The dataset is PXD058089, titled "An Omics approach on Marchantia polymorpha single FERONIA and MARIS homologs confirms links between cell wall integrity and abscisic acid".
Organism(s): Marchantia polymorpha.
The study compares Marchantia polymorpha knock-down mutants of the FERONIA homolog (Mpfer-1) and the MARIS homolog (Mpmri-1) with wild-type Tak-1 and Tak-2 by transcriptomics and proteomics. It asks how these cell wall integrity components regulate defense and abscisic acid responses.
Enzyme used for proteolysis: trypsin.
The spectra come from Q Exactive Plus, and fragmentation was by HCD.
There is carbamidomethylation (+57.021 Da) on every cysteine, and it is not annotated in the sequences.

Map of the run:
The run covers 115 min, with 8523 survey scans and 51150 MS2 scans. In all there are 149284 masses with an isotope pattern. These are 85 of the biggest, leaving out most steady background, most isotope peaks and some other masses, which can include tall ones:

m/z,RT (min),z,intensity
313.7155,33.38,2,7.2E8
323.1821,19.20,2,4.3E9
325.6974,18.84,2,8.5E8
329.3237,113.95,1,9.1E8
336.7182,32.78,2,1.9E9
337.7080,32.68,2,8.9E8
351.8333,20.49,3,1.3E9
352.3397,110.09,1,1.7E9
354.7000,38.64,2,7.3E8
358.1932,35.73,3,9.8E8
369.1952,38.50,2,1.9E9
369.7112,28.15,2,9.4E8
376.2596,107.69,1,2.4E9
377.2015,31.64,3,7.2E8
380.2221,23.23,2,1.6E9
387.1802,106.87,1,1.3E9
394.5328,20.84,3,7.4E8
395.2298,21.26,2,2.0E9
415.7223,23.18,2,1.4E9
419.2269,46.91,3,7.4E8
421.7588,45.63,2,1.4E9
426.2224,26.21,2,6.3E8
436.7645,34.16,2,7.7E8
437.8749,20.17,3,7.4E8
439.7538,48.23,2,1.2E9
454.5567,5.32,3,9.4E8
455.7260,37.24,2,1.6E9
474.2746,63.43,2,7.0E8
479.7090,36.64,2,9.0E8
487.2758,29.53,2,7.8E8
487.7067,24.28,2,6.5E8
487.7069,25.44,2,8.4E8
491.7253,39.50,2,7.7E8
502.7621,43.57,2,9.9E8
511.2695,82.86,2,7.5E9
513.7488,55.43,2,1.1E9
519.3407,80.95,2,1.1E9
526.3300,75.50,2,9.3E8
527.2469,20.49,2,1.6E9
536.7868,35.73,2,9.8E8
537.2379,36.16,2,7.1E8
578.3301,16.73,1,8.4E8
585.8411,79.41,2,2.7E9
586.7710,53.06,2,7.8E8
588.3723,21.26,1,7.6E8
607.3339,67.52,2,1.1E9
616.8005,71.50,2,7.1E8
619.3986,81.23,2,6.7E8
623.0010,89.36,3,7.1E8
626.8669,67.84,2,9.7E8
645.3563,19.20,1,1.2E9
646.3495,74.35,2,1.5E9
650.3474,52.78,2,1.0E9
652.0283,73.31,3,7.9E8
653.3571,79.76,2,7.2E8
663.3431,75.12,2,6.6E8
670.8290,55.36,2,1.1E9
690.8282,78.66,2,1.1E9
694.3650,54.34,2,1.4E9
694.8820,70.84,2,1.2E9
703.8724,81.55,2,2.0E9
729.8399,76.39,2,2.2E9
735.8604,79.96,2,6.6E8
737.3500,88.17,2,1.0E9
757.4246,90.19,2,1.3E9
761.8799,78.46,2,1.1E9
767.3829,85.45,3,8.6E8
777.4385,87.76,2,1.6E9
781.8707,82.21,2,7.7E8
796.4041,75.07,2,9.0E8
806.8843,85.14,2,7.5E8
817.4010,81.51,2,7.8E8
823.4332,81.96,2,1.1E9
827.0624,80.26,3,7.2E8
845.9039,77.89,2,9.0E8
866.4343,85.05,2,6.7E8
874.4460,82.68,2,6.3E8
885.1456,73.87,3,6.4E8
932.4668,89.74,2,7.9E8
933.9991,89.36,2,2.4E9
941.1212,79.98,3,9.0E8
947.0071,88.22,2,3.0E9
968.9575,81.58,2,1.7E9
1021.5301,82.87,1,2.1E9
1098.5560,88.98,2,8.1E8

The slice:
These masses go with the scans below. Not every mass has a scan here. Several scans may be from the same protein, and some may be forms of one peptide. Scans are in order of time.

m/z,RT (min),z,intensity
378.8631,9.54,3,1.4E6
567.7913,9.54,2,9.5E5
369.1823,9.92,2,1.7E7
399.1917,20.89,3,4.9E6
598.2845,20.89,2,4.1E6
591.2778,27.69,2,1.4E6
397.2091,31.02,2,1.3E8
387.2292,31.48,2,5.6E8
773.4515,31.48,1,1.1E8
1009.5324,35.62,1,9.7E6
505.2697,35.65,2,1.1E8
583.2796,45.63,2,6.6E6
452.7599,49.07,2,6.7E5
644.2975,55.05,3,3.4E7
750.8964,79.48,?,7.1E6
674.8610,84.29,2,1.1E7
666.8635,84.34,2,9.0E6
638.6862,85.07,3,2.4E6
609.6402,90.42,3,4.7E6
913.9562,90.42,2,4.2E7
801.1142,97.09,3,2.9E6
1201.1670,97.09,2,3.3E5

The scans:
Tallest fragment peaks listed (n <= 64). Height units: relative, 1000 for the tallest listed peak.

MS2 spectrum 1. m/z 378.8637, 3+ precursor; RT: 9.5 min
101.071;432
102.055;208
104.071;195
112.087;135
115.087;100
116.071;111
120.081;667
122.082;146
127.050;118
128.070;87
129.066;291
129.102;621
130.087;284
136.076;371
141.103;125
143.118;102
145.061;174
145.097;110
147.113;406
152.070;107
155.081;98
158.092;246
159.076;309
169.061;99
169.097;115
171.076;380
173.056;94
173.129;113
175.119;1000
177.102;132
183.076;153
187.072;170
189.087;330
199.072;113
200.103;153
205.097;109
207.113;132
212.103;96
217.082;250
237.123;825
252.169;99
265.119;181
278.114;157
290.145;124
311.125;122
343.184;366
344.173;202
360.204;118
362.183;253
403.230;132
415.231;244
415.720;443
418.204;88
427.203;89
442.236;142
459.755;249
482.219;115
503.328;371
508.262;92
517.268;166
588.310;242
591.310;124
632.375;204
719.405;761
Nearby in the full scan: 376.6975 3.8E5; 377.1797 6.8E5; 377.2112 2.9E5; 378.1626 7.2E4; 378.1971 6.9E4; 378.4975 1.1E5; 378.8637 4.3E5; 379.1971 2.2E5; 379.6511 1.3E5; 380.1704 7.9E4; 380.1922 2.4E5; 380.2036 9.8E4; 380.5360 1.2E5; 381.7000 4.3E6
Candidate: TDAQSESLRK
Match confidence: confident, 99%
Identified fragments:
101.071;432 [immonium Q]
102.055;208 [immonium E]
104.071;195 [unknown]
112.087;135 [immonium R-NH3]
115.087;100 [unknown]
116.071;111 [unknown]
120.081;667 [unknown]
122.082;146 [unknown]
127.050;118 [unknown]
128.070;87 [unknown]
129.066;291 [unknown]
129.102;621 [y1-H2O+]
130.087;284 [y1-NH3+]
136.076;371 [unknown]
141.103;125 [unknown]
143.118;102 [unknown]
145.061;174 [unknown]
145.097;110 [unknown]
147.113;406 [y1+]
152.070;107 [unknown]
155.081;98 [unknown]
158.092;246 [unknown]
159.076;309 [unknown]
169.061;99 [unknown]
169.097;115 [unknown]
171.076;380 [unknown]
173.056;94 [unknown]
173.129;113 [unknown]
175.119;1000 [unknown]
177.102;132 [unknown]
183.076;153 [unknown]
187.072;170 [unknown]
189.087;330 [a2+]
199.072;113 [b2-H2O+]
200.103;153 [unknown]
205.097;109 [unknown]
207.113;132 [unknown]
212.103;96 [unknown]
217.082;250 [b2+]
237.123;825 [unknown]
252.169;99 [y4++]
265.119;181 [unknown]
278.114;157 [unknown]
290.145;124 [unknown]
311.125;122 [unknown]
343.184;366 [unknown]
344.173;202 [unknown]
360.204;118 [y6++]
362.183;253 [unknown]
403.230;132 [unknown]
415.231;244 [y7-H2O++]
415.720;443 [y7-NH3++]
418.204;88 [unknown]
427.203;89 [unknown]
442.236;142 [unknown]
459.755;249 [y8++]
482.219;115 [unknown]
503.328;371 [y4+]
508.262;92 [y9-H2O++]
517.268;166 [y9++]
588.310;242 [unknown]
591.310;124 [unknown]
632.375;204 [y5+]
719.405;761 [y6+]

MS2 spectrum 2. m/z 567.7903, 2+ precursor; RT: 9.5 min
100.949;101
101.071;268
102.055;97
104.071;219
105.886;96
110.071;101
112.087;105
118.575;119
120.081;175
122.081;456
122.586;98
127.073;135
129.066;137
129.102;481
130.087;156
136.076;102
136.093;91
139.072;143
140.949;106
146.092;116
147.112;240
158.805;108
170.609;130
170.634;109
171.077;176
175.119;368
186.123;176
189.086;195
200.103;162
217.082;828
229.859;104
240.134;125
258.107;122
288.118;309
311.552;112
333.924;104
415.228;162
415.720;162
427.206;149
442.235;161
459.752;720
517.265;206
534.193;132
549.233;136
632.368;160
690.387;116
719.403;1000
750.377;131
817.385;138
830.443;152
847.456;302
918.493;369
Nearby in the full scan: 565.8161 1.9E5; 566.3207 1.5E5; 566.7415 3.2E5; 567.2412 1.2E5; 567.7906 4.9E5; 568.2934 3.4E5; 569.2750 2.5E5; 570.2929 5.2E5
The same neutral mass as scan 1, at another charge and at about the same time. Shared peaks include scan 1's b2+, y1+, y5+, y6+, y8++ and y9++.
Candidate: TDAQSESLRK
Match confidence: confident, 99%
Identified fragments:
100.949;101 [unknown]
101.071;268 [immonium Q]
102.055;97 [immonium E]
104.071;219 [unknown]
105.886;96 [unknown]
110.071;101 [unknown]
112.087;105 [immonium R-NH3]
118.575;119 [unknown]
120.081;175 [unknown]
122.081;456 [unknown]
122.586;98 [unknown]
127.073;135 [unknown]
129.066;137 [unknown]
129.102;481 [y1-H2O+]
130.087;156 [y1-NH3+]
136.076;102 [unknown]
136.093;91 [unknown]
139.072;143 [unknown]
140.949;106 [unknown]
146.092;116 [unknown]
147.112;240 [y1+]
158.805;108 [unknown]
170.609;130 [unknown]
170.634;109 [unknown]
171.077;176 [unknown]
175.119;368 [unknown]
186.123;176 [unknown]
189.086;195 [a2+]
200.103;162 [AQ internal]
217.082;828 [b2+]
229.859;104 [unknown]
240.134;125 [unknown]
258.107;122 [unknown]
288.118;309 [b3+]
311.552;112 [unknown]
333.924;104 [unknown]
415.228;162 [y7-H2O++]
415.720;162 [y7-NH3++]
427.206;149 [unknown]
442.235;161 [unknown]
459.752;720 [y8++]
517.265;206 [y9++]
534.193;132 [unknown]
549.233;136 [unknown]
632.368;160 [y5+]
690.387;116 [unknown]
719.403;1000 [y6+]
750.377;131 [unknown]
817.385;138 [unknown]
830.443;152 [y7-NH3+]
847.456;302 [y7+]
918.493;369 [y8+]

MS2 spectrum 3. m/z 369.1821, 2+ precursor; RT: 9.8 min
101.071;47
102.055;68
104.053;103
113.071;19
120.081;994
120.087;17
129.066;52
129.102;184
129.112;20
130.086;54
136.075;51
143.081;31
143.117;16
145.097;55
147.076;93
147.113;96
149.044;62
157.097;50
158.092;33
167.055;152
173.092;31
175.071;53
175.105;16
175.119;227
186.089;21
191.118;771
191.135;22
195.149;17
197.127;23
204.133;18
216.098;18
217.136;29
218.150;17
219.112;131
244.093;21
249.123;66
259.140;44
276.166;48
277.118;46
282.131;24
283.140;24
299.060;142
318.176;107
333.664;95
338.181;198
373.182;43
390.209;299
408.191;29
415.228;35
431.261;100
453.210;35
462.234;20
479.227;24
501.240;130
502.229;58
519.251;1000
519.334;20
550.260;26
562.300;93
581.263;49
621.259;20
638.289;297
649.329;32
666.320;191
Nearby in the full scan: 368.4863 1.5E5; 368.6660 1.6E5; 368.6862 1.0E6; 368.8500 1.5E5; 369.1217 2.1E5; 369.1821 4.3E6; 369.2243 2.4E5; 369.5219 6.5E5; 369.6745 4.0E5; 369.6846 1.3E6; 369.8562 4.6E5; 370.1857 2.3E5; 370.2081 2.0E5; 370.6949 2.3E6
Candidate: no reliable match

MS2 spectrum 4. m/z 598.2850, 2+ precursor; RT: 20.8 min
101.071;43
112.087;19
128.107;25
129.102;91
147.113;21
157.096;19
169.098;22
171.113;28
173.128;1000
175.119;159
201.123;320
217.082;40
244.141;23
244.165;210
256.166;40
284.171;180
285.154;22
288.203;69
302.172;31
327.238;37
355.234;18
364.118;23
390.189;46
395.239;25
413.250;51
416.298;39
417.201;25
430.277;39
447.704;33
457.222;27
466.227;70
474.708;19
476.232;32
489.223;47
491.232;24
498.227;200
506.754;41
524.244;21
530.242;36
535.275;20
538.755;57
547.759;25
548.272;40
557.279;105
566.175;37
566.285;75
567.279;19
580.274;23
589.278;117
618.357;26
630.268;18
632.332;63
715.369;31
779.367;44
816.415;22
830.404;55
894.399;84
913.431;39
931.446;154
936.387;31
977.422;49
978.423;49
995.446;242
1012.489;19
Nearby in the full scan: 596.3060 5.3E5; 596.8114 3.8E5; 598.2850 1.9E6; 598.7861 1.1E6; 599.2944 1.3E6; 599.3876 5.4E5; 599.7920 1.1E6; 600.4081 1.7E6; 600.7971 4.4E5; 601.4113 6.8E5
Candidate: TVTDM[+15.9949]SEQLR
Match confidence: confident, 99%
Identified fragments:
101.071;43 [immonium Q]
112.087;19 [immonium R-NH3]
128.107;25 [unknown]
129.102;91 [unknown]
147.113;21 [unknown]
157.096;19 [unknown]
169.098;22 [unknown]
171.113;28 [unknown]
173.128;1000 [a2+]
175.119;159 [y1+]
201.123;320 [b2+]
217.082;40 [TD internal]
244.141;23 [unknown]
244.165;210 [unknown]
256.166;40 [unknown]
284.171;180 [unknown]
285.154;22 [unknown]
288.203;69 [y2+]
302.172;31 [b3+]
327.238;37 [unknown]
355.234;18 [unknown]
364.118;23 [TDM[+15.9949] internal]
390.189;46 [y6++]
395.239;25 [unknown]
413.250;51 [unknown]
416.298;39 [unknown]
417.201;25 [b4+]
430.277;39 [unknown]
447.704;33 [y7++]
457.222;27 [unknown]
466.227;70 [y8-CH4SO++]
474.708;19 [unknown]
476.232;32 [unknown]
489.223;47 [y8-H2O++]
491.232;24 [unknown]
498.227;200 [y8++]
506.754;41 [unknown]
524.244;21 [unknown]
530.242;36 [unknown]
535.275;20 [unknown]
538.755;57 [y9-H2O++]
547.759;25 [y9++]
548.272;40 [unknown]
557.279;105 [unknown]
566.175;37 [unknown]
566.285;75 [parent-CH4SO++]
567.279;19 [unknown]
580.274;23 [unknown]
589.278;117 [parent-H2O++]
618.357;26 [unknown]
630.268;18 [unknown]
632.332;63 [y5+]
715.369;31 [y6-CH4SO+]
779.367;44 [y6+]
816.415;22 [unknown]
830.404;55 [y7-CH4SO+]
894.399;84 [y7+]
913.431;39 [unknown]
931.446;154 [y8-CH4SO+]
936.387;31 [unknown]
977.422;49 [unknown]
978.423;49 [y8-NH3+]
995.446;242 [y8+]
1012.489;19 [unknown]

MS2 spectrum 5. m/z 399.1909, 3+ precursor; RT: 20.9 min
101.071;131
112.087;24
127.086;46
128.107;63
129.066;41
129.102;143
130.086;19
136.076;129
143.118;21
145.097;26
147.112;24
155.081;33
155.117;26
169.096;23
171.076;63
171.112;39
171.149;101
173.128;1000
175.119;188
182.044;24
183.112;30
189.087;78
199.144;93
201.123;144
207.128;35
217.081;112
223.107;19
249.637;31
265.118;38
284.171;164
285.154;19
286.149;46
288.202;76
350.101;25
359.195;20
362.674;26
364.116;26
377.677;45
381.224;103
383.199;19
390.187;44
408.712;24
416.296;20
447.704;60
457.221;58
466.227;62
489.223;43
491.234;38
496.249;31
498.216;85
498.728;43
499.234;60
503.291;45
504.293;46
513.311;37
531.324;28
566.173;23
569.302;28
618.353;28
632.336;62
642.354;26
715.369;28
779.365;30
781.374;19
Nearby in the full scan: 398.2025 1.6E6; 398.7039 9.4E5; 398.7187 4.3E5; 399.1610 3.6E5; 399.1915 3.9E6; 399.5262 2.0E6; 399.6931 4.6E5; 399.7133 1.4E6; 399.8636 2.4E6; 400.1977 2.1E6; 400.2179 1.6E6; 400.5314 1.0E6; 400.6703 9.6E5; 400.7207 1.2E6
The same neutral mass as scan 4, at another charge and at about the same time. The peaks in common include that scan's b2+, y1+, y2+, y5+, y6+, y6++ and y7++.
Candidate: TVTDM[+15.9949]SEQLR
Match confidence: fairly confident, 95%
Identified fragments:
101.071;131 [immonium Q]
112.087;24 [immonium R-NH3]
127.086;46 [unknown]
128.107;63 [unknown]
129.066;41 [unknown]
129.102;143 [unknown]
130.086;19 [unknown]
136.076;129 [unknown]
143.118;21 [unknown]
145.097;26 [unknown]
147.112;24 [unknown]
155.081;33 [unknown]
155.117;26 [unknown]
169.096;23 [unknown]
171.076;63 [unknown]
171.112;39 [unknown]
171.149;101 [unknown]
173.128;1000 [a2+]
175.119;188 [y1+]
182.044;24 [unknown]
183.112;30 [b2-H2O+]
189.087;78 [unknown]
199.144;93 [unknown]
201.123;144 [b2+]
207.128;35 [unknown]
217.081;112 [unknown]
223.107;19 [unknown]
249.637;31 [unknown]
265.118;38 [unknown]
284.171;164 [unknown]
285.154;19 [unknown]
286.149;46 [unknown]
288.202;76 [y2+]
350.101;25 [DM[+15.9949]S internal]
359.195;20 [unknown]
362.674;26 [unknown]
364.116;26 [TDM[+15.9949] internal]
377.677;45 [unknown]
381.224;103 [unknown]
383.199;19 [unknown]
390.187;44 [y6++]
408.712;24 [unknown]
416.296;20 [unknown]
447.704;60 [y7++]
457.221;58 [unknown]
466.227;62 [unknown]
489.223;43 [y8-H2O++]
491.234;38 [unknown]
496.249;31 [unknown]
498.216;85 [unknown]
498.728;43 [unknown]
499.234;60 [unknown]
503.291;45 [unknown]
504.293;46 [unknown]
513.311;37 [unknown]
531.324;28 [unknown]
566.173;23 [unknown]
569.302;28 [unknown]
618.353;28 [unknown]
632.336;62 [y5+]
642.354;26 [unknown]
715.369;28 [y6-CH4SO+]
779.365;30 [y6+]
781.374;19 [unknown]

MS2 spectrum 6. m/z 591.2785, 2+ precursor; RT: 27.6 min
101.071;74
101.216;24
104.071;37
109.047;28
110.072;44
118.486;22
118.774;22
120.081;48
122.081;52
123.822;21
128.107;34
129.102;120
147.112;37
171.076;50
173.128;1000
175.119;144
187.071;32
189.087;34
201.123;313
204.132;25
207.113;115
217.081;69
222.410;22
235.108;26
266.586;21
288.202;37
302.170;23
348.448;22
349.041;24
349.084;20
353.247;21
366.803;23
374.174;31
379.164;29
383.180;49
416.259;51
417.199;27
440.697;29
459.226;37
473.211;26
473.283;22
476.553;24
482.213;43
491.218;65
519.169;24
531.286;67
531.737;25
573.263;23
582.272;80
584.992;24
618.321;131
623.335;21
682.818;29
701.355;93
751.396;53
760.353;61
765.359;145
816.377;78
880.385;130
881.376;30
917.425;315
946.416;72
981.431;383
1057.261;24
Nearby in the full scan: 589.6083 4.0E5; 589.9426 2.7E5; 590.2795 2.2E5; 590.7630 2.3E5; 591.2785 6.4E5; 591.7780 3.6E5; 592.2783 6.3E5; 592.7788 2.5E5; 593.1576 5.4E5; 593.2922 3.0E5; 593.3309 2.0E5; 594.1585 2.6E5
Candidate: TVTDM[+15.9949]SDQLR
Match confidence: confident, 99%
Identified fragments:
101.071;74 [immonium Q]
101.216;24 [unknown]
104.071;37 [unknown]
109.047;28 [unknown]
110.072;44 [unknown]
118.486;22 [unknown]
118.774;22 [unknown]
120.081;48 [unknown]
122.081;52 [unknown]
123.822;21 [unknown]
128.107;34 [unknown]
129.102;120 [unknown]
147.112;37 [unknown]
171.076;50 [unknown]
173.128;1000 [a2+]
175.119;144 [y1+]
187.071;32 [unknown]
189.087;34 [TD-CO internal]
201.123;313 [b2+]
204.132;25 [unknown]
207.113;115 [unknown]
217.081;69 [TD internal]
222.410;22 [unknown]
235.108;26 [unknown]
266.586;21 [unknown]
288.202;37 [y2+]
302.170;23 [b3+]
348.448;22 [unknown]
349.041;24 [unknown]
349.084;20 [unknown]
353.247;21 [unknown]
366.803;23 [unknown]
374.174;31 [y6-H2O++]
379.164;29 [unknown]
383.180;49 [y6++]
416.259;51 [y3+]
417.199;27 [b4+]
440.697;29 [y7++]
459.226;37 [unknown]
473.211;26 [unknown]
473.283;22 [unknown]
476.553;24 [unknown]
482.213;43 [y8-H2O++]
491.218;65 [y8++]
519.169;24 [unknown]
531.286;67 [y4+]
531.737;25 [unknown]
573.263;23 [unknown]
582.272;80 [parent-H2O++]
584.992;24 [unknown]
618.321;131 [y5+]
623.335;21 [unknown]
682.818;29 [unknown]
701.355;93 [y6-CH4SO+]
751.396;53 [unknown]
760.353;61 [unknown]
765.359;145 [y6+]
816.377;78 [unknown]
880.385;130 [y7+]
881.376;30 [unknown]
917.425;315 [y8-CH4SO+]
946.416;72 [unknown]
981.431;383 [y8+]
1057.261;24 [unknown]

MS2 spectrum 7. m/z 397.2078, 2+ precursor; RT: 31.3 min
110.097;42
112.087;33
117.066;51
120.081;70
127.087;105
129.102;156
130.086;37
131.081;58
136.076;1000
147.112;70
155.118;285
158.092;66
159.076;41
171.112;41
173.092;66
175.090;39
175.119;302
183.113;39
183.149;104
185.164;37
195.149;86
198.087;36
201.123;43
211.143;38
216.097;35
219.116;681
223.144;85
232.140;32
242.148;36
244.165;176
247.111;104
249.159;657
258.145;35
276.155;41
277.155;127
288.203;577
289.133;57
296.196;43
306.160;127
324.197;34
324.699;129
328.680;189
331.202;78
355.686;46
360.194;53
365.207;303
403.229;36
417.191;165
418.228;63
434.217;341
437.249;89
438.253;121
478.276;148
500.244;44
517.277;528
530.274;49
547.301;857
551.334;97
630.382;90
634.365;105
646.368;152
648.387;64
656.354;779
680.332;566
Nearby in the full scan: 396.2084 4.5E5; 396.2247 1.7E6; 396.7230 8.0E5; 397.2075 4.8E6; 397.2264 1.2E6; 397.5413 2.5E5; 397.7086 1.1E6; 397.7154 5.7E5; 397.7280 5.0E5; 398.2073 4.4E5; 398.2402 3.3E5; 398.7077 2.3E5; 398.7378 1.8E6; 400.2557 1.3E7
Candidate: M[+15.9949]VLGTEK
Match confidence: tentative, 55%
Identified fragments:
110.097;42 [unknown]
112.087;33 [unknown]
117.066;51 [unknown]
120.081;70 [unknown]
127.087;105 [unknown]
129.102;156 [y1-H2O+]
130.086;37 [y1-NH3+]
131.081;58 [unknown]
136.076;1000 [unknown]
147.112;70 [y1+]
155.118;285 [unknown]
158.092;66 [unknown]
159.076;41 [unknown]
171.112;41 [unknown]
173.092;66 [unknown]
175.090;39 [unknown]
175.119;302 [unknown]
183.113;39 [b2-CH4SO+]
183.149;104 [unknown]
185.164;37 [unknown]
195.149;86 [unknown]
198.087;36 [unknown]
201.123;43 [unknown]
211.143;38 [unknown]
216.097;35 [unknown]
219.116;681 [a2+]
223.144;85 [unknown]
232.140;32 [unknown]
242.148;36 [unknown]
244.165;176 [unknown]
247.111;104 [b2+]
249.159;657 [unknown]
258.145;35 [y2-H2O+]
276.155;41 [y2+]
277.155;127 [unknown]
288.203;577 [unknown]
289.133;57 [unknown]
296.196;43 [b3-CH4SO+]
306.160;127 [unknown]
324.197;34 [unknown]
324.699;129 [unknown]
328.680;189 [unknown]
331.202;78 [unknown]
355.686;46 [unknown]
360.194;53 [b3+]
365.207;303 [parent-CH4SO++]
403.229;36 [unknown]
417.191;165 [y4-NH3+]
418.228;63 [unknown]
434.217;341 [y4+]
437.249;89 [unknown]
438.253;121 [unknown]
478.276;148 [unknown]
500.244;44 [b5-H2O+]
517.277;528 [unknown]
530.274;49 [y5-NH3+]
547.301;857 [y5+]
551.334;97 [unknown]
630.382;90 [unknown]
634.365;105 [unknown]
646.368;152 [y6+]
648.387;64 [unknown]
656.354;779 [unknown]
680.332;566 [unknown]

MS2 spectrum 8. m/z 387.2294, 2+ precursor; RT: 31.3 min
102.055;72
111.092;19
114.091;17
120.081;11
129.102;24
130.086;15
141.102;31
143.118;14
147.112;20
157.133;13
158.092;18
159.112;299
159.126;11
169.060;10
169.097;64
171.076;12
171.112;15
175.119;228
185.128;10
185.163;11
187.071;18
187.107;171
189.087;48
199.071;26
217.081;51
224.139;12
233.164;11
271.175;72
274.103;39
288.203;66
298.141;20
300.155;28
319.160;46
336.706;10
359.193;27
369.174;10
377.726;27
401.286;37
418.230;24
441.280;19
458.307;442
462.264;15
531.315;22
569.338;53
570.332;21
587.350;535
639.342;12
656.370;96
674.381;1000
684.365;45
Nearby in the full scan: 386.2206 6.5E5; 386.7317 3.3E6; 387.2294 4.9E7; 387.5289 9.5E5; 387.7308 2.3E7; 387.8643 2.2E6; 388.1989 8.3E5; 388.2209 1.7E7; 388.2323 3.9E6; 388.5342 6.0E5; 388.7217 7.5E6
Candidate: VSEGIIR
Match confidence: confident, 99%
Identified fragments:
102.055;72 [immonium E]
111.092;19 [unknown]
114.091;17 [unknown]
120.081;11 [unknown]
129.102;24 [unknown]
130.086;15 [unknown]
141.102;31 [unknown]
143.118;14 [GI-CO internal]
147.112;20 [unknown]
157.133;13 [unknown]
158.092;18 [y1-NH3+]
159.112;299 [a2+]
159.126;11 [unknown]
169.060;10 [EG-H2O internal]
169.097;64 [b2-H2O+]
171.076;12 [unknown]
171.112;15 [GI internal]
175.119;228 [y1+]
185.128;10 [unknown]
185.163;11 [unknown]
187.071;18 [EG internal]
187.107;171 [b2+]
189.087;48 [SE-CO internal]
199.071;26 [SE-H2O internal]
217.081;51 [SE internal]
224.139;12 [unknown]
233.164;11 [unknown]
271.175;72 [y2-NH3+]
274.103;39 [SEG internal]
288.203;66 [y2+]
298.141;20 [b3-H2O+]
300.155;28 [EGI internal]
319.160;46 [unknown]
336.706;10 [unknown]
359.193;27 [unknown]
369.174;10 [unknown]
377.726;27 [unknown]
401.286;37 [y3+]
418.230;24 [unknown]
441.280;19 [y4-NH3+]
458.307;442 [y4+]
462.264;15 [unknown]
531.315;22 [unknown]
569.338;53 [y5-H2O+]
570.332;21 [unknown]
587.350;535 [y5+]
639.342;12 [unknown]
656.370;96 [y6-H2O+]
674.381;1000 [y6+]
684.365;45 [unknown]

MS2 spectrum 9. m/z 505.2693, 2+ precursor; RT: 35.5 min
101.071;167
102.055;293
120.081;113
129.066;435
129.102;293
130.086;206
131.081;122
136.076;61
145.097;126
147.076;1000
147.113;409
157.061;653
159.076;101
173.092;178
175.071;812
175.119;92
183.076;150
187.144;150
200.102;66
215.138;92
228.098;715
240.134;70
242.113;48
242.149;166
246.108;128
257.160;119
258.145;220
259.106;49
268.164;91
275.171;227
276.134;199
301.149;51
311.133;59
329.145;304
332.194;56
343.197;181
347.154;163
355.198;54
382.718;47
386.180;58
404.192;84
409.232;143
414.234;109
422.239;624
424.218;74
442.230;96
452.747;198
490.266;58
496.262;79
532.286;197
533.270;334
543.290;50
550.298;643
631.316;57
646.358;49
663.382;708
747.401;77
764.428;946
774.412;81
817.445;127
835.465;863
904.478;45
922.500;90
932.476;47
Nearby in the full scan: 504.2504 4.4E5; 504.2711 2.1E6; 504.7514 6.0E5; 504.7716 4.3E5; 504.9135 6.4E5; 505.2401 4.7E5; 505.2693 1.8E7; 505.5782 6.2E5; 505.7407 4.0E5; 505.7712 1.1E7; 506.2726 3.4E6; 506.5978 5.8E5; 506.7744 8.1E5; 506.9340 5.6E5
Candidate: SSATIQFQK
Match confidence: confident, 99%
Identified fragments:
101.071;167 [immonium Q]
102.055;293 [unknown]
120.081;113 [immonium F]
129.066;435 [unknown]
129.102;293 [y1-H2O+]
130.086;206 [y1-NH3+]
131.081;122 [SA-CO internal]
136.076;61 [unknown]
145.097;126 [AT-CO internal]
147.076;1000 [a2+]
147.113;409 [y1+]
157.061;653 [b2-H2O+]
159.076;101 [SA internal]
173.092;178 [AT internal]
175.071;812 [b2+]
175.119;92 [unknown]
183.076;150 [unknown]
187.144;150 [TI-CO internal]
200.102;66 [unknown]
215.138;92 [TI internal]
228.098;715 [b3-H2O+]
240.134;70 [unknown]
242.113;48 [unknown]
242.149;166 [IQ internal]
246.108;128 [b3+]
257.160;119 [y2-H2O+]
258.145;220 [y2-NH3+]
259.106;49 [unknown]
268.164;91 [unknown]
275.171;227 [y2+]
276.134;199 [QF internal]
301.149;51 [unknown]
311.133;59 [unknown]
329.145;304 [b4-H2O+]
332.194;56 [y5++]
343.197;181 [TIQ internal]
347.154;163 [b4+]
355.198;54 [unknown]
382.718;47 [y6++]
386.180;58 [unknown]
404.192;84 [QFQ internal]
409.232;143 [y7-H2O++]
414.234;109 [ATIQ internal]
422.239;624 [y3+]
424.218;74 [unknown]
442.230;96 [b5-H2O+]
452.747;198 [y8-H2O++]
490.266;58 [TIQF internal]
496.262;79 [parent-H2O++]
532.286;197 [y4-H2O+]
533.270;334 [y4-NH3+]
543.290;50 [unknown]
550.298;643 [y4+]
631.316;57 [unknown]
646.358;49 [y5-NH3+]
663.382;708 [y5+]
747.401;77 [y6-NH3+]
764.428;946 [y6+]
774.412;81 [unknown]
817.445;127 [unknown]
835.465;863 [y7+]
904.478;45 [unknown]
922.500;90 [y8+]
932.476;47 [unknown]

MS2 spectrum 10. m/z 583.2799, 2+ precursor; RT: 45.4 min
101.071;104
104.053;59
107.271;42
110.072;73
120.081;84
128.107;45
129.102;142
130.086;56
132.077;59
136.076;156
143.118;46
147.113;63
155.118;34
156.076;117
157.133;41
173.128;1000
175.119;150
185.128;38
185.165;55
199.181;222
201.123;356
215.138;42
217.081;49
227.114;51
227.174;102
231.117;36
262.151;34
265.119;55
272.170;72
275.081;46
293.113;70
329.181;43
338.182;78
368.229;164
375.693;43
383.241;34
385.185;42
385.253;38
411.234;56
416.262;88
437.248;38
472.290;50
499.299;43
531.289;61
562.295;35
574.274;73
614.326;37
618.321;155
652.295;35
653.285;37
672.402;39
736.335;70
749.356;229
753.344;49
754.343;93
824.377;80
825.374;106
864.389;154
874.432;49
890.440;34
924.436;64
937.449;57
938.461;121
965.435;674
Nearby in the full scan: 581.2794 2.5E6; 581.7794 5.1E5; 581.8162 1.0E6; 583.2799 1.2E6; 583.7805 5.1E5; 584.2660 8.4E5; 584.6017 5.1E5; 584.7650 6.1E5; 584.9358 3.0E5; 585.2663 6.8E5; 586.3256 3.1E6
Relative to scan 6, this peptide measures about 16.00 Da lighter. Shared peaks include that scan's b2+, y1+, y3+, y4+ and y5+. Moved by the same mass: that scan's y6+ to 749.356, y7+ to 864.389, y8+ to 965.435.
Candidate: TVTDMSDQLR
Match confidence: confident, 99%
Identified fragments:
101.071;104 [immonium Q]
104.053;59 [immonium M]
107.271;42 [unknown]
110.072;73 [unknown]
120.081;84 [unknown]
128.107;45 [unknown]
129.102;142 [unknown]
130.086;56 [unknown]
132.077;59 [unknown]
136.076;156 [unknown]
143.118;46 [unknown]
147.113;63 [unknown]
155.118;34 [unknown]
156.076;117 [unknown]
157.133;41 [unknown]
173.128;1000 [a2+]
175.119;150 [y1+]
185.128;38 [unknown]
185.165;55 [unknown]
199.181;222 [unknown]
201.123;356 [b2+]
215.138;42 [unknown]
217.081;49 [TD internal]
227.114;51 [unknown]
227.174;102 [unknown]
231.117;36 [unknown]
262.151;34 [unknown]
265.119;55 [unknown]
272.170;72 [unknown]
275.081;46 [unknown]
293.113;70 [unknown]
329.181;43 [unknown]
338.182;78 [unknown]
368.229;164 [unknown]
375.693;43 [unknown]
383.241;34 [unknown]
385.185;42 [unknown]
385.253;38 [unknown]
411.234;56 [unknown]
416.262;88 [y3+]
437.248;38 [unknown]
472.290;50 [unknown]
499.299;43 [unknown]
531.289;61 [y4+]
562.295;35 [unknown]
574.274;73 [parent-H2O++]
614.326;37 [unknown]
618.321;155 [y5+]
652.295;35 [unknown]
653.285;37 [unknown]
672.402;39 [unknown]
736.335;70 [unknown]
749.356;229 [y6+]
753.344;49 [unknown]
754.343;93 [unknown]
824.377;80 [unknown]
825.374;106 [unknown]
864.389;154 [y7+]
874.432;49 [unknown]
890.440;34 [unknown]
924.436;64 [unknown]
937.449;57 [unknown]
938.461;121 [unknown]
965.435;674 [y8+]

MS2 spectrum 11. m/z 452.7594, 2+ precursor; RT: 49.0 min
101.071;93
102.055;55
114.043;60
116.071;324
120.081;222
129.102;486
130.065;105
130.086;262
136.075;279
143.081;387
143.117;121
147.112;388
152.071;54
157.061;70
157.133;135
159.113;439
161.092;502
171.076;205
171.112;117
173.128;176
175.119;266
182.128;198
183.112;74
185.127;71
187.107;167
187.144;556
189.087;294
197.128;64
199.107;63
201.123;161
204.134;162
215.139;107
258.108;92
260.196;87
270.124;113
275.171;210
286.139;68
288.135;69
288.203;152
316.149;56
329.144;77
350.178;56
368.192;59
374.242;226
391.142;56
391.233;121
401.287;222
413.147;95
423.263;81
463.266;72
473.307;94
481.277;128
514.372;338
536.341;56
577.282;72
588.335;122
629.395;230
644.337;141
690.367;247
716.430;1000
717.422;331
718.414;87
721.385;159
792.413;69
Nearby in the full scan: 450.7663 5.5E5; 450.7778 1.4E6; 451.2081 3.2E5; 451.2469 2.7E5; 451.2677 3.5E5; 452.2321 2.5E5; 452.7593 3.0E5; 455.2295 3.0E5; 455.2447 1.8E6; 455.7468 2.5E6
Candidate: STSDILLR
Match confidence: confident, 99%
Identified fragments:
101.071;93 [unknown]
102.055;55 [unknown]
114.043;60 [unknown]
116.071;324 [unknown]
120.081;222 [unknown]
129.102;486 [unknown]
130.065;105 [unknown]
130.086;262 [unknown]
136.075;279 [unknown]
143.081;387 [unknown]
143.117;121 [unknown]
147.112;388 [unknown]
152.071;54 [unknown]
157.061;70 [unknown]
157.133;135 [unknown]
159.113;439 [unknown]
161.092;502 [a2+]
171.076;205 [b2-H2O+]
171.112;117 [unknown]
173.128;176 [unknown]
175.119;266 [y1+]
182.128;198 [unknown]
183.112;74 [unknown]
185.127;71 [unknown]
187.107;167 [unknown]
187.144;556 [unknown]
189.087;294 [b2+]
197.128;64 [unknown]
199.107;63 [unknown]
201.123;161 [unknown]
204.134;162 [unknown]
215.139;107 [unknown]
258.108;92 [b3-H2O+]
260.196;87 [unknown]
270.124;113 [unknown]
275.171;210 [unknown]
286.139;68 [unknown]
288.135;69 [unknown]
288.203;152 [y2+]
316.149;56 [SDI internal]
329.144;77 [unknown]
350.178;56 [unknown]
368.192;59 [unknown]
374.242;226 [unknown]
391.142;56 [b4+]
391.233;121 [unknown]
401.287;222 [y3+]
413.147;95 [unknown]
423.263;81 [unknown]
463.266;72 [unknown]
473.307;94 [unknown]
481.277;128 [unknown]
514.372;338 [y4+]
536.341;56 [unknown]
577.282;72 [unknown]
588.335;122 [unknown]
629.395;230 [y5+]
644.337;141 [unknown]
690.367;247 [unknown]
716.430;1000 [y6+]
717.422;331 [unknown]
718.414;87 [unknown]
721.385;159 [unknown]
792.413;69 [unknown]

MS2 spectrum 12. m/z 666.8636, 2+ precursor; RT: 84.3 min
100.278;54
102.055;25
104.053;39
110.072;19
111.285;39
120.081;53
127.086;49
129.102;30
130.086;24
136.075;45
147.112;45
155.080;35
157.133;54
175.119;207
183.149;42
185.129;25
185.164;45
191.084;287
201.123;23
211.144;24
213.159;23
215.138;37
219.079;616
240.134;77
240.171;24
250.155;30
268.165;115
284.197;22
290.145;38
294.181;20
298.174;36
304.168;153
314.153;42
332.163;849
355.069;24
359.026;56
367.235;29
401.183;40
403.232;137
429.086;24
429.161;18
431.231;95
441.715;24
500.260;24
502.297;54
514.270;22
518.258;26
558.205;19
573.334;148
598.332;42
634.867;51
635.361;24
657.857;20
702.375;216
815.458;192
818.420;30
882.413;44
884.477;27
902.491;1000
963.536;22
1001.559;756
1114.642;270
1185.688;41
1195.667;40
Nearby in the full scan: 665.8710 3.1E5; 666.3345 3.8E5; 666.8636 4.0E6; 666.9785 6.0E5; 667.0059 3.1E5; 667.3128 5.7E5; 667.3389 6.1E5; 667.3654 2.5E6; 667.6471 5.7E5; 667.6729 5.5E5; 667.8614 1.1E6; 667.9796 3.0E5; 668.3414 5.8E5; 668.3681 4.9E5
Candidate: M[+15.9949]ALVSLEAVIDR
Match confidence: fairly confident, 95%
Identified fragments:
100.278;54 [unknown]
102.055;25 [immonium E]
104.053;39 [immonium M]
110.072;19 [unknown]
111.285;39 [unknown]
120.081;53 [unknown]
127.086;49 [unknown]
129.102;30 [unknown]
130.086;24 [unknown]
136.075;45 [unknown]
147.112;45 [unknown]
155.080;35 [b2-CH4SO+]
157.133;54 [AL-CO internal]
175.119;207 [y1+]
183.149;42 [unknown]
185.129;25 [AL internal]
185.164;45 [LV-CO internal]
191.084;287 [a2+]
201.123;23 [SL internal]
211.144;24 [unknown]
213.159;23 [LV internal]
215.138;37 [unknown]
219.079;616 [b2+]
240.134;77 [unknown]
240.171;24 [unknown]
250.155;30 [unknown]
268.165;115 [b3-CH4SO+]
284.197;22 [ALV internal]
290.145;38 [y2+]
294.181;20 [unknown]
298.174;36 [unknown]
304.168;153 [a3+]
314.153;42 [b3-H2O+]
332.163;849 [b3+]
355.069;24 [unknown]
359.026;56 [unknown]
367.235;29 [b4-CH4SO+]
401.183;40 [unknown]
403.232;137 [y3+]
429.086;24 [unknown]
429.161;18 [unknown]
431.231;95 [b4+]
441.715;24 [unknown]
500.260;24 [unknown]
502.297;54 [y4+]
514.270;22 [unknown]
518.258;26 [b5+]
558.205;19 [unknown]
573.334;148 [y5+]
598.332;42 [unknown]
634.867;51 [parent-CH4SO++]
635.361;24 [unknown]
657.857;20 [parent-H2O++]
702.375;216 [y6+]
815.458;192 [y7+]
818.420;30 [unknown]
882.413;44 [unknown]
884.477;27 [y8-H2O+]
902.491;1000 [y8+]
963.536;22 [unknown]
1001.559;756 [y9+]
1114.642;270 [y10+]
1185.688;41 [y11+]
1195.667;40 [unknown]

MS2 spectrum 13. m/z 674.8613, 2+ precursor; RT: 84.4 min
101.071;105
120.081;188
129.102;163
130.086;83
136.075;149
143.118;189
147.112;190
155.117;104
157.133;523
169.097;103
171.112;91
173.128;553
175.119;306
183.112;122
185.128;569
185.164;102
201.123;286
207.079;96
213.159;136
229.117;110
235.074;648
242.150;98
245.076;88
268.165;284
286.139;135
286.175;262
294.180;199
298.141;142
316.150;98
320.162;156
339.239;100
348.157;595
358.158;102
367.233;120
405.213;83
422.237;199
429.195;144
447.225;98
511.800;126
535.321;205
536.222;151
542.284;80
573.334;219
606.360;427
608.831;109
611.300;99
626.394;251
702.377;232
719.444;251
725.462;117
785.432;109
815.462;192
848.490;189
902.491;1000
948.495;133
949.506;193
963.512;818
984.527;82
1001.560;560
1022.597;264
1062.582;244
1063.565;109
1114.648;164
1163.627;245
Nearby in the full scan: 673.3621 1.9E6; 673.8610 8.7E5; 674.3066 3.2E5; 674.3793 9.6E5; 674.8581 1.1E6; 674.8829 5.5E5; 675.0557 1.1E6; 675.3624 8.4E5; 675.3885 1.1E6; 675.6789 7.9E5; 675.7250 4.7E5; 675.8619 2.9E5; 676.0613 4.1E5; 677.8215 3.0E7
Candidate: M[+15.9949]SLVSLEAVIDR
Match confidence: confident, 99%
Identified fragments:
101.071;105 [unknown]
120.081;188 [unknown]
129.102;163 [unknown]
130.086;83 [unknown]
136.075;149 [unknown]
143.118;189 [unknown]
147.112;190 [unknown]
155.117;104 [unknown]
157.133;523 [unknown]
169.097;103 [unknown]
171.112;91 [unknown]
173.128;553 [unknown]
175.119;306 [y1+]
183.112;122 [unknown]
185.128;569 [unknown]
185.164;102 [unknown]
201.123;286 [unknown]
207.079;96 [a2+]
213.159;136 [unknown]
229.117;110 [unknown]
235.074;648 [b2+]
242.150;98 [unknown]
245.076;88 [unknown]
268.165;284 [unknown]
286.139;135 [unknown]
286.175;262 [unknown]
294.180;199 [unknown]
298.141;142 [unknown]
316.150;98 [unknown]
320.162;156 [a3+]
339.239;100 [unknown]
348.157;595 [b3+]
358.158;102 [unknown]
367.233;120 [unknown]
405.213;83 [unknown]
422.237;199 [unknown]
429.195;144 [unknown]
447.225;98 [b4+]
511.800;126 [unknown]
535.321;205 [unknown]
536.222;151 [unknown]
542.284;80 [unknown]
573.334;219 [y5+]
606.360;427 [unknown]
608.831;109 [unknown]
611.300;99 [unknown]
626.394;251 [unknown]
702.377;232 [y6+]
719.444;251 [unknown]
725.462;117 [unknown]
785.432;109 [unknown]
815.462;192 [y7+]
848.490;189 [unknown]
902.491;1000 [y8+]
948.495;133 [unknown]
949.506;193 [unknown]
963.512;818 [unknown]
984.527;82 [y9-NH3+]
1001.560;560 [y9+]
1022.597;264 [unknown]
1062.582;244 [unknown]
1063.565;109 [unknown]
1114.648;164 [y10+]
1163.627;245 [unknown]
Likely also present: LATVDEIALQFK [z=2] - 147.112 (y1+) | 185.128 (b2+) | 286.175 (b3+) | 294.180 (y2+) | 422.237 (y3+) | 535.321 (y4+) | 606.360 (y5+) | 719.444 (y6+) | 848.490 (y7+) | 963.512 (y8+) | 1062.582 (y9+) | 1163.627 (y10+)

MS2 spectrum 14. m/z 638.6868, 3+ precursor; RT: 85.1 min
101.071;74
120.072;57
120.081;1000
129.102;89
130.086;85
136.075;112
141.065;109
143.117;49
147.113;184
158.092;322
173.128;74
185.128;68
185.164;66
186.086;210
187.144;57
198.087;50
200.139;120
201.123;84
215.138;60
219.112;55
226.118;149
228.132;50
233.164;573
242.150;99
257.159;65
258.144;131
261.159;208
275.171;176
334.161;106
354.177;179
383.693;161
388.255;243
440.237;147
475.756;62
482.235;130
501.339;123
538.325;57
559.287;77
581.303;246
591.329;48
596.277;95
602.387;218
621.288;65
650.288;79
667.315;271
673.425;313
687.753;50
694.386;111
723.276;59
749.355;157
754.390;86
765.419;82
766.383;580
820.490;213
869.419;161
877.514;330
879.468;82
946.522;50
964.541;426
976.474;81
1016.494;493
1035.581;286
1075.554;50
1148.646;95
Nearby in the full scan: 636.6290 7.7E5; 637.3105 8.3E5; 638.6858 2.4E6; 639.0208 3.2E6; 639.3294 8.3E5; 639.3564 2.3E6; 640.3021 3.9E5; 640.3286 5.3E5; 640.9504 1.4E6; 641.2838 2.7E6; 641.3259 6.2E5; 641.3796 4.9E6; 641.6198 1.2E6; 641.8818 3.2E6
Candidate: NAPQQGAVIASGFATIIQK
Match confidence: confident, 99%
Identified fragments:
101.071;74 [immonium Q]
120.072;57 [unknown]
120.081;1000 [immonium F]
129.102;89 [y1-H2O+]
130.086;85 [y1-NH3+]
136.075;112 [unknown]
141.065;109 [unknown]
143.117;49 [unknown]
147.113;184 [y1+]
158.092;322 [a2+]
173.128;74 [unknown]
185.128;68 [IA internal]
185.164;66 [unknown]
186.086;210 [b2+]
187.144;57 [TI-CO internal]
198.087;50 [unknown]
200.139;120 [unknown]
201.123;84 [unknown]
215.138;60 [TI internal]
219.112;55 [FA internal]
226.118;149 [PQ internal]
228.132;50 [GAV internal]
233.164;573 [unknown]
242.150;99 [IQ internal]
257.159;65 [y2-H2O+]
258.144;131 [y2-NH3+]
261.159;208 [unknown]
275.171;176 [y2+]
334.161;106 [unknown]
354.177;179 [PQQ internal]
383.693;161 [unknown]
388.255;243 [y3+]
440.237;147 [unknown]
475.756;62 [unknown]
482.235;130 [PQQGA internal]
501.339;123 [y4+]
538.325;57 [unknown]
559.287;77 [unknown]
581.303;246 [PQQGAV internal]
591.329;48 [unknown]
596.277;95 [b6+]
602.387;218 [y5+]
621.288;65 [unknown]
650.288;79 [b7-NH3+]
667.315;271 [b7+]
673.425;313 [y6+]
687.753;50 [unknown]
694.386;111 [unknown]
723.276;59 [unknown]
749.355;157 [b8-NH3+]
754.390;86 [unknown]
765.419;82 [unknown]
766.383;580 [b8+]
820.490;213 [y7+]
869.419;161 [unknown]
877.514;330 [y8+]
879.468;82 [b9+]
946.522;50 [unknown]
964.541;426 [y9+]
976.474;81 [unknown]
1016.494;493 [unknown]
1035.581;286 [y10+]
1075.554;50 [unknown]
1148.646;95 [unknown]

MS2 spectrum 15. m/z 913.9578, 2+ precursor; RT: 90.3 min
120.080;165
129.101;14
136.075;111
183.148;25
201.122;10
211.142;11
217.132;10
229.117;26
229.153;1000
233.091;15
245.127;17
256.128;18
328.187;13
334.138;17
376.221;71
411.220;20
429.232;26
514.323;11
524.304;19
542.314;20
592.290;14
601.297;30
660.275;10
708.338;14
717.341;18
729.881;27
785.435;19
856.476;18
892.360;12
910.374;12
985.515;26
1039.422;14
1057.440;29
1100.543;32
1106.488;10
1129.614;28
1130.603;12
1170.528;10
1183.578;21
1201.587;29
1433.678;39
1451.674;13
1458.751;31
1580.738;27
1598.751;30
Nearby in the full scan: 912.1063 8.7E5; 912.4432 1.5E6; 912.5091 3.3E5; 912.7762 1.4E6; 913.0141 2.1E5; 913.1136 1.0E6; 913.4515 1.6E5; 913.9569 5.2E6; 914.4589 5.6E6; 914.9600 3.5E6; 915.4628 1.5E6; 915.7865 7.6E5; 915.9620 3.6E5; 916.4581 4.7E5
Candidate: LDVTLKDAEDTYSFPL
Match confidence: confident, 99%
Identified fragments:
120.080;165 [immonium F]
129.101;14 [unknown]
136.075;111 [immonium Y]
183.148;25 [unknown]
201.122;10 [a2+]
211.142;11 [y2-H2O+]
217.132;10 [FP-CO internal]
229.117;26 [b2+]
229.153;1000 [y2+]
233.091;15 [unknown]
245.127;17 [FP internal]
256.128;18 [unknown]
328.187;13 [b3+]
334.138;17 [unknown]
376.221;71 [y3+]
411.220;20 [b4-H2O+]
429.232;26 [b4+]
514.323;11 [a5+]
524.304;19 [b5-H2O+]
542.314;20 [b5+]
592.290;14 [b11-H2O++]
601.297;30 [b11++]
660.275;10 [unknown]
708.338;14 [unknown]
717.341;18 [b13-H2O++]
729.881;27 [unknown]
785.435;19 [b7+]
856.476;18 [b8+]
892.360;12 [unknown]
910.374;12 [unknown]
985.515;26 [b9+]
1039.422;14 [unknown]
1057.440;29 [unknown]
1100.543;32 [b10+]
1106.488;10 [unknown]
1129.614;28 [unknown]
1130.603;12 [unknown]
1170.528;10 [unknown]
1183.578;21 [b11-H2O+]
1201.587;29 [b11+]
1433.678;39 [b13-H2O+]
1451.674;13 [b13+]
1458.751;31 [unknown]
1580.738;27 [b14-H2O+]
1598.751;30 [b14+]

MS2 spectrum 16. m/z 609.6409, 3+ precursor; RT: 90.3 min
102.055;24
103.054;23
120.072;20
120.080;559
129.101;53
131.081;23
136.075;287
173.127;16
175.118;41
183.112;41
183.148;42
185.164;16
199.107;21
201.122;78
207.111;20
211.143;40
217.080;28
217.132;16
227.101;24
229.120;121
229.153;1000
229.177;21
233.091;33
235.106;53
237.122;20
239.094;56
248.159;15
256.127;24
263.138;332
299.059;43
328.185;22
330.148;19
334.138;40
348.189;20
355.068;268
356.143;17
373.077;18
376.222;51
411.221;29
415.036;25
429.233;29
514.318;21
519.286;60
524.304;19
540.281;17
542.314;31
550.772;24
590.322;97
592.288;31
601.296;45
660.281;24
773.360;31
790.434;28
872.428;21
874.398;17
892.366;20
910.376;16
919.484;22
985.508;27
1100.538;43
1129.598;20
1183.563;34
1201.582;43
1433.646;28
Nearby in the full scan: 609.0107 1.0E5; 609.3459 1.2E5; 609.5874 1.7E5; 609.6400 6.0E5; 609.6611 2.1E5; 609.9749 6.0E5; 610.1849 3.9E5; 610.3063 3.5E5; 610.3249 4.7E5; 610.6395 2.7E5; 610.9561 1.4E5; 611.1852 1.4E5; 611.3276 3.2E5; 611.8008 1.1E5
Same neutral mass as scan 15, in a different charge state and at about the same time. The peaks in common include scan 15's b4+, b5+, b9+, b10+, b11+, b11++, y2+ and y3+.
Candidate: LDVTLKDAEDTYSFPL
Match confidence: confident, 99%
Identified fragments:
102.055;24 [immonium E]
103.054;23 [unknown]
120.072;20 [unknown]
120.080;559 [immonium F]
129.101;53 [unknown]
131.081;23 [unknown]
136.075;287 [immonium Y]
173.127;16 [unknown]
175.118;41 [unknown]
183.112;41 [unknown]
183.148;42 [unknown]
185.164;16 [unknown]
199.107;21 [unknown]
201.122;78 [a2+]
207.111;20 [SF-CO internal]
211.143;40 [y2-H2O+]
217.080;28 [DT internal]
217.132;16 [unknown]
227.101;24 [unknown]
229.120;121 [b2+]
229.153;1000 [y2+]
229.177;21 [unknown]
233.091;33 [unknown]
235.106;53 [SF internal]
237.122;20 [unknown]
239.094;56 [unknown]
248.159;15 [unknown]
256.127;24 [unknown]
263.138;332 [unknown]
299.059;43 [unknown]
328.185;22 [b3+]
330.148;19 [unknown]
334.138;40 [unknown]
348.189;20 [unknown]
355.068;268 [unknown]
356.143;17 [unknown]
373.077;18 [unknown]
376.222;51 [y3+]
411.221;29 [b4-H2O+]
415.036;25 [unknown]
429.233;29 [b4+]
514.318;21 [a5+]
519.286;60 [unknown]
524.304;19 [b5-H2O+]
540.281;17 [unknown]
542.314;31 [b5+]
550.772;24 [b10++]
590.322;97 [unknown]
592.288;31 [b11-H2O++]
601.296;45 [b11++]
660.281;24 [unknown]
773.360;31 [unknown]
790.434;28 [unknown]
872.428;21 [unknown]
874.398;17 [unknown]
892.366;20 [unknown]
910.376;16 [unknown]
919.484;22 [unknown]
985.508;27 [b9+]
1100.538;43 [b10+]
1129.598;20 [unknown]
1183.563;34 [b11-H2O+]
1201.582;43 [b11+]
1433.646;28 [b13-H2O+]

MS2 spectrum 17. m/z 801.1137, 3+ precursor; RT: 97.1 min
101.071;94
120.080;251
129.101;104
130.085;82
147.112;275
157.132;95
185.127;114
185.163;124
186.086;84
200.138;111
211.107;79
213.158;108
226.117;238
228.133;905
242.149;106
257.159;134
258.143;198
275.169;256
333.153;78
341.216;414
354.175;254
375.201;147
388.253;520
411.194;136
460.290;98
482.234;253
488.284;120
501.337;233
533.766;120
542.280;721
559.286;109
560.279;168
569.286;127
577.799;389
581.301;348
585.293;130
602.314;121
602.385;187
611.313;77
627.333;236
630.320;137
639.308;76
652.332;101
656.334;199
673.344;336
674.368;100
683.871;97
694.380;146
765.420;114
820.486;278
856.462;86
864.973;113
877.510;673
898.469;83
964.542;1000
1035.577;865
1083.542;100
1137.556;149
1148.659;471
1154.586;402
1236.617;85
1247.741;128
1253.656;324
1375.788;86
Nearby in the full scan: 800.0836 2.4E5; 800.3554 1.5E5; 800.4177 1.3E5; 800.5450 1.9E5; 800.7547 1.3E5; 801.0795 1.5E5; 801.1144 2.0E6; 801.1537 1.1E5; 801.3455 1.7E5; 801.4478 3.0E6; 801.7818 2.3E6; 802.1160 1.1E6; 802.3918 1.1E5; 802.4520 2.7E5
Compared with scan 14, this peptide measures about 487.28 Da heavier. Recurring here: scan 14's y2+, y3+, y4+, y5+, y7+, y8+, y9+ and y10+. Shifted by that mass: scan 14's b6+ to 1083.542 (b10+ here), b7+ to 1154.586 (b11+ here), b8+ to 1253.656 (b12+ here).
Candidate: INIFNAPQQGAVIASGFATIIQK
Match confidence: confident, 99%
Identified fragments:
101.071;94 [immonium Q]
120.080;251 [immonium F]
129.101;104 [y1-H2O+]
130.085;82 [y1-NH3+]
147.112;275 [y1+]
157.132;95 [IA-CO internal]
185.127;114 [IA internal]
185.163;124 [VI-CO internal]
186.086;84 [NA internal]
200.138;111 [a2+]
211.107;79 [b2-NH3+]
213.158;108 [VI internal]
226.117;238 [PQ internal]
228.133;905 [b2+]
242.149;106 [IQ internal]
257.159;134 [y2-H2O+]
258.143;198 [y2-NH3+]
275.169;256 [y2+]
333.153;78 [FNA internal]
341.216;414 [b3+]
354.175;254 [PQQ internal]
375.201;147 [NIF internal]
388.253;520 [y3+]
411.194;136 [NAPQ internal]
460.290;98 [a4+]
482.234;253 [PQQGA internal]
488.284;120 [b4+]
501.337;233 [y4+]
533.766;120 [unknown]
542.280;721 [unknown]
559.286;109 [unknown]
560.279;168 [unknown]
569.286;127 [unknown]
577.799;389 [unknown]
581.301;348 [PQQGAV internal]
585.293;130 [b5-NH3+]
602.314;121 [unknown]
602.385;187 [y5+]
611.313;77 [unknown]
627.333;236 [unknown]
630.320;137 [unknown]
639.308;76 [unknown]
652.332;101 [unknown]
656.334;199 [b6-NH3+]
673.344;336 [unknown]
674.368;100 [unknown]
683.871;97 [unknown]
694.380;146 [unknown]
765.420;114 [unknown]
820.486;278 [y7+]
856.462;86 [y17-NH3++]
864.973;113 [y17++]
877.510;673 [y8+]
898.469;83 [b8+]
964.542;1000 [y9+]
1035.577;865 [y10+]
1083.542;100 [b10+]
1137.556;149 [b11-NH3+]
1148.659;471 [y11+]
1154.586;402 [b11+]
1236.617;85 [unknown]
1247.741;128 [unknown]
1253.656;324 [b12+]
1375.788;86 [y14+]

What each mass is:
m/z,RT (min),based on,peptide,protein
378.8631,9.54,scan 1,TDAQSESLRK,a variant or close relative of Uncharacterized protein (A0AAF6B7L0)
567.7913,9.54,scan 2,TDAQSESLRK,a variant or close relative of Uncharacterized protein (A0AAF6B7L0)
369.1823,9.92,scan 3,unknown,-
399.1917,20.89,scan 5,TVTDM[+15.9949]SEQLR,a variant or close relative of Uncharacterized protein (A0AAF6B7L0)
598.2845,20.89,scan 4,TVTDM[+15.9949]SEQLR,a variant or close relative of Uncharacterized protein (A0AAF6B7L0)
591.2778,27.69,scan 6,TVTDM[+15.9949]SDQLR,Uncharacterized protein (A0AAF6B7L0)
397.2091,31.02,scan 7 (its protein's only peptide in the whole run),M[+15.9949]VLGTEK (uncertain),"Fucosyltransferase (A0A2R6WV58), if the peptide is right (rests on one peptide)"
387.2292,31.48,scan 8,VSEGIIR,a variant or close relative of Uncharacterized protein (A0AAF6B7L0)
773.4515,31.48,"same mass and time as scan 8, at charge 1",VSEGIIR,a variant or close relative of Uncharacterized protein (A0AAF6B7L0)
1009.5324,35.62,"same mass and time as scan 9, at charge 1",SSATIQFQK,Uncharacterized protein (A0AAF6B7L0)
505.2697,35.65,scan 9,SSATIQFQK,Uncharacterized protein (A0AAF6B7L0)
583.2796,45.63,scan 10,TVTDMSDQLR,Uncharacterized protein (A0AAF6B7L0)
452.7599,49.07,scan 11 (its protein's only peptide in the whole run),STSDILLR,Protein kinase domain-containing protein (A0AAF6AXN6) (rests on one peptide)
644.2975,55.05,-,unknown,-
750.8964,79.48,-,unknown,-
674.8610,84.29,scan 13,M[+15.9949]SLVSLEAVIDR,a variant or close relative of Uncharacterized protein (A0AAF6B7L0)
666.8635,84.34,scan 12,M[+15.9949]ALVSLEAVIDR,Uncharacterized protein (A0AAF6B7L0)
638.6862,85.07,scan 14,NAPQQGAVIASGFATIIQK,Uncharacterized protein (A0AAF6B7L0)
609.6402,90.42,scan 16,LDVTLKDAEDTYSFPL,Uncharacterized protein (A0AAF6B7L0)
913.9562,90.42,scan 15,LDVTLKDAEDTYSFPL,Uncharacterized protein (A0AAF6B7L0)
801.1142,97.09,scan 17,INIFNAPQQGAVIASGFATIIQK,Uncharacterized protein (A0AAF6B7L0)
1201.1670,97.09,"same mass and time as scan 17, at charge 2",INIFNAPQQGAVIASGFATIIQK,Uncharacterized protein (A0AAF6B7L0)

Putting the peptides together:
- Scans 1, 2, 4, 5, 6, 8, 9, 10, 12, 13, 14, 15, 16 and 17: 10 peptides of Uncharacterized protein (Mp_4g07930, A0AAF6B7L0) or of its close relatives.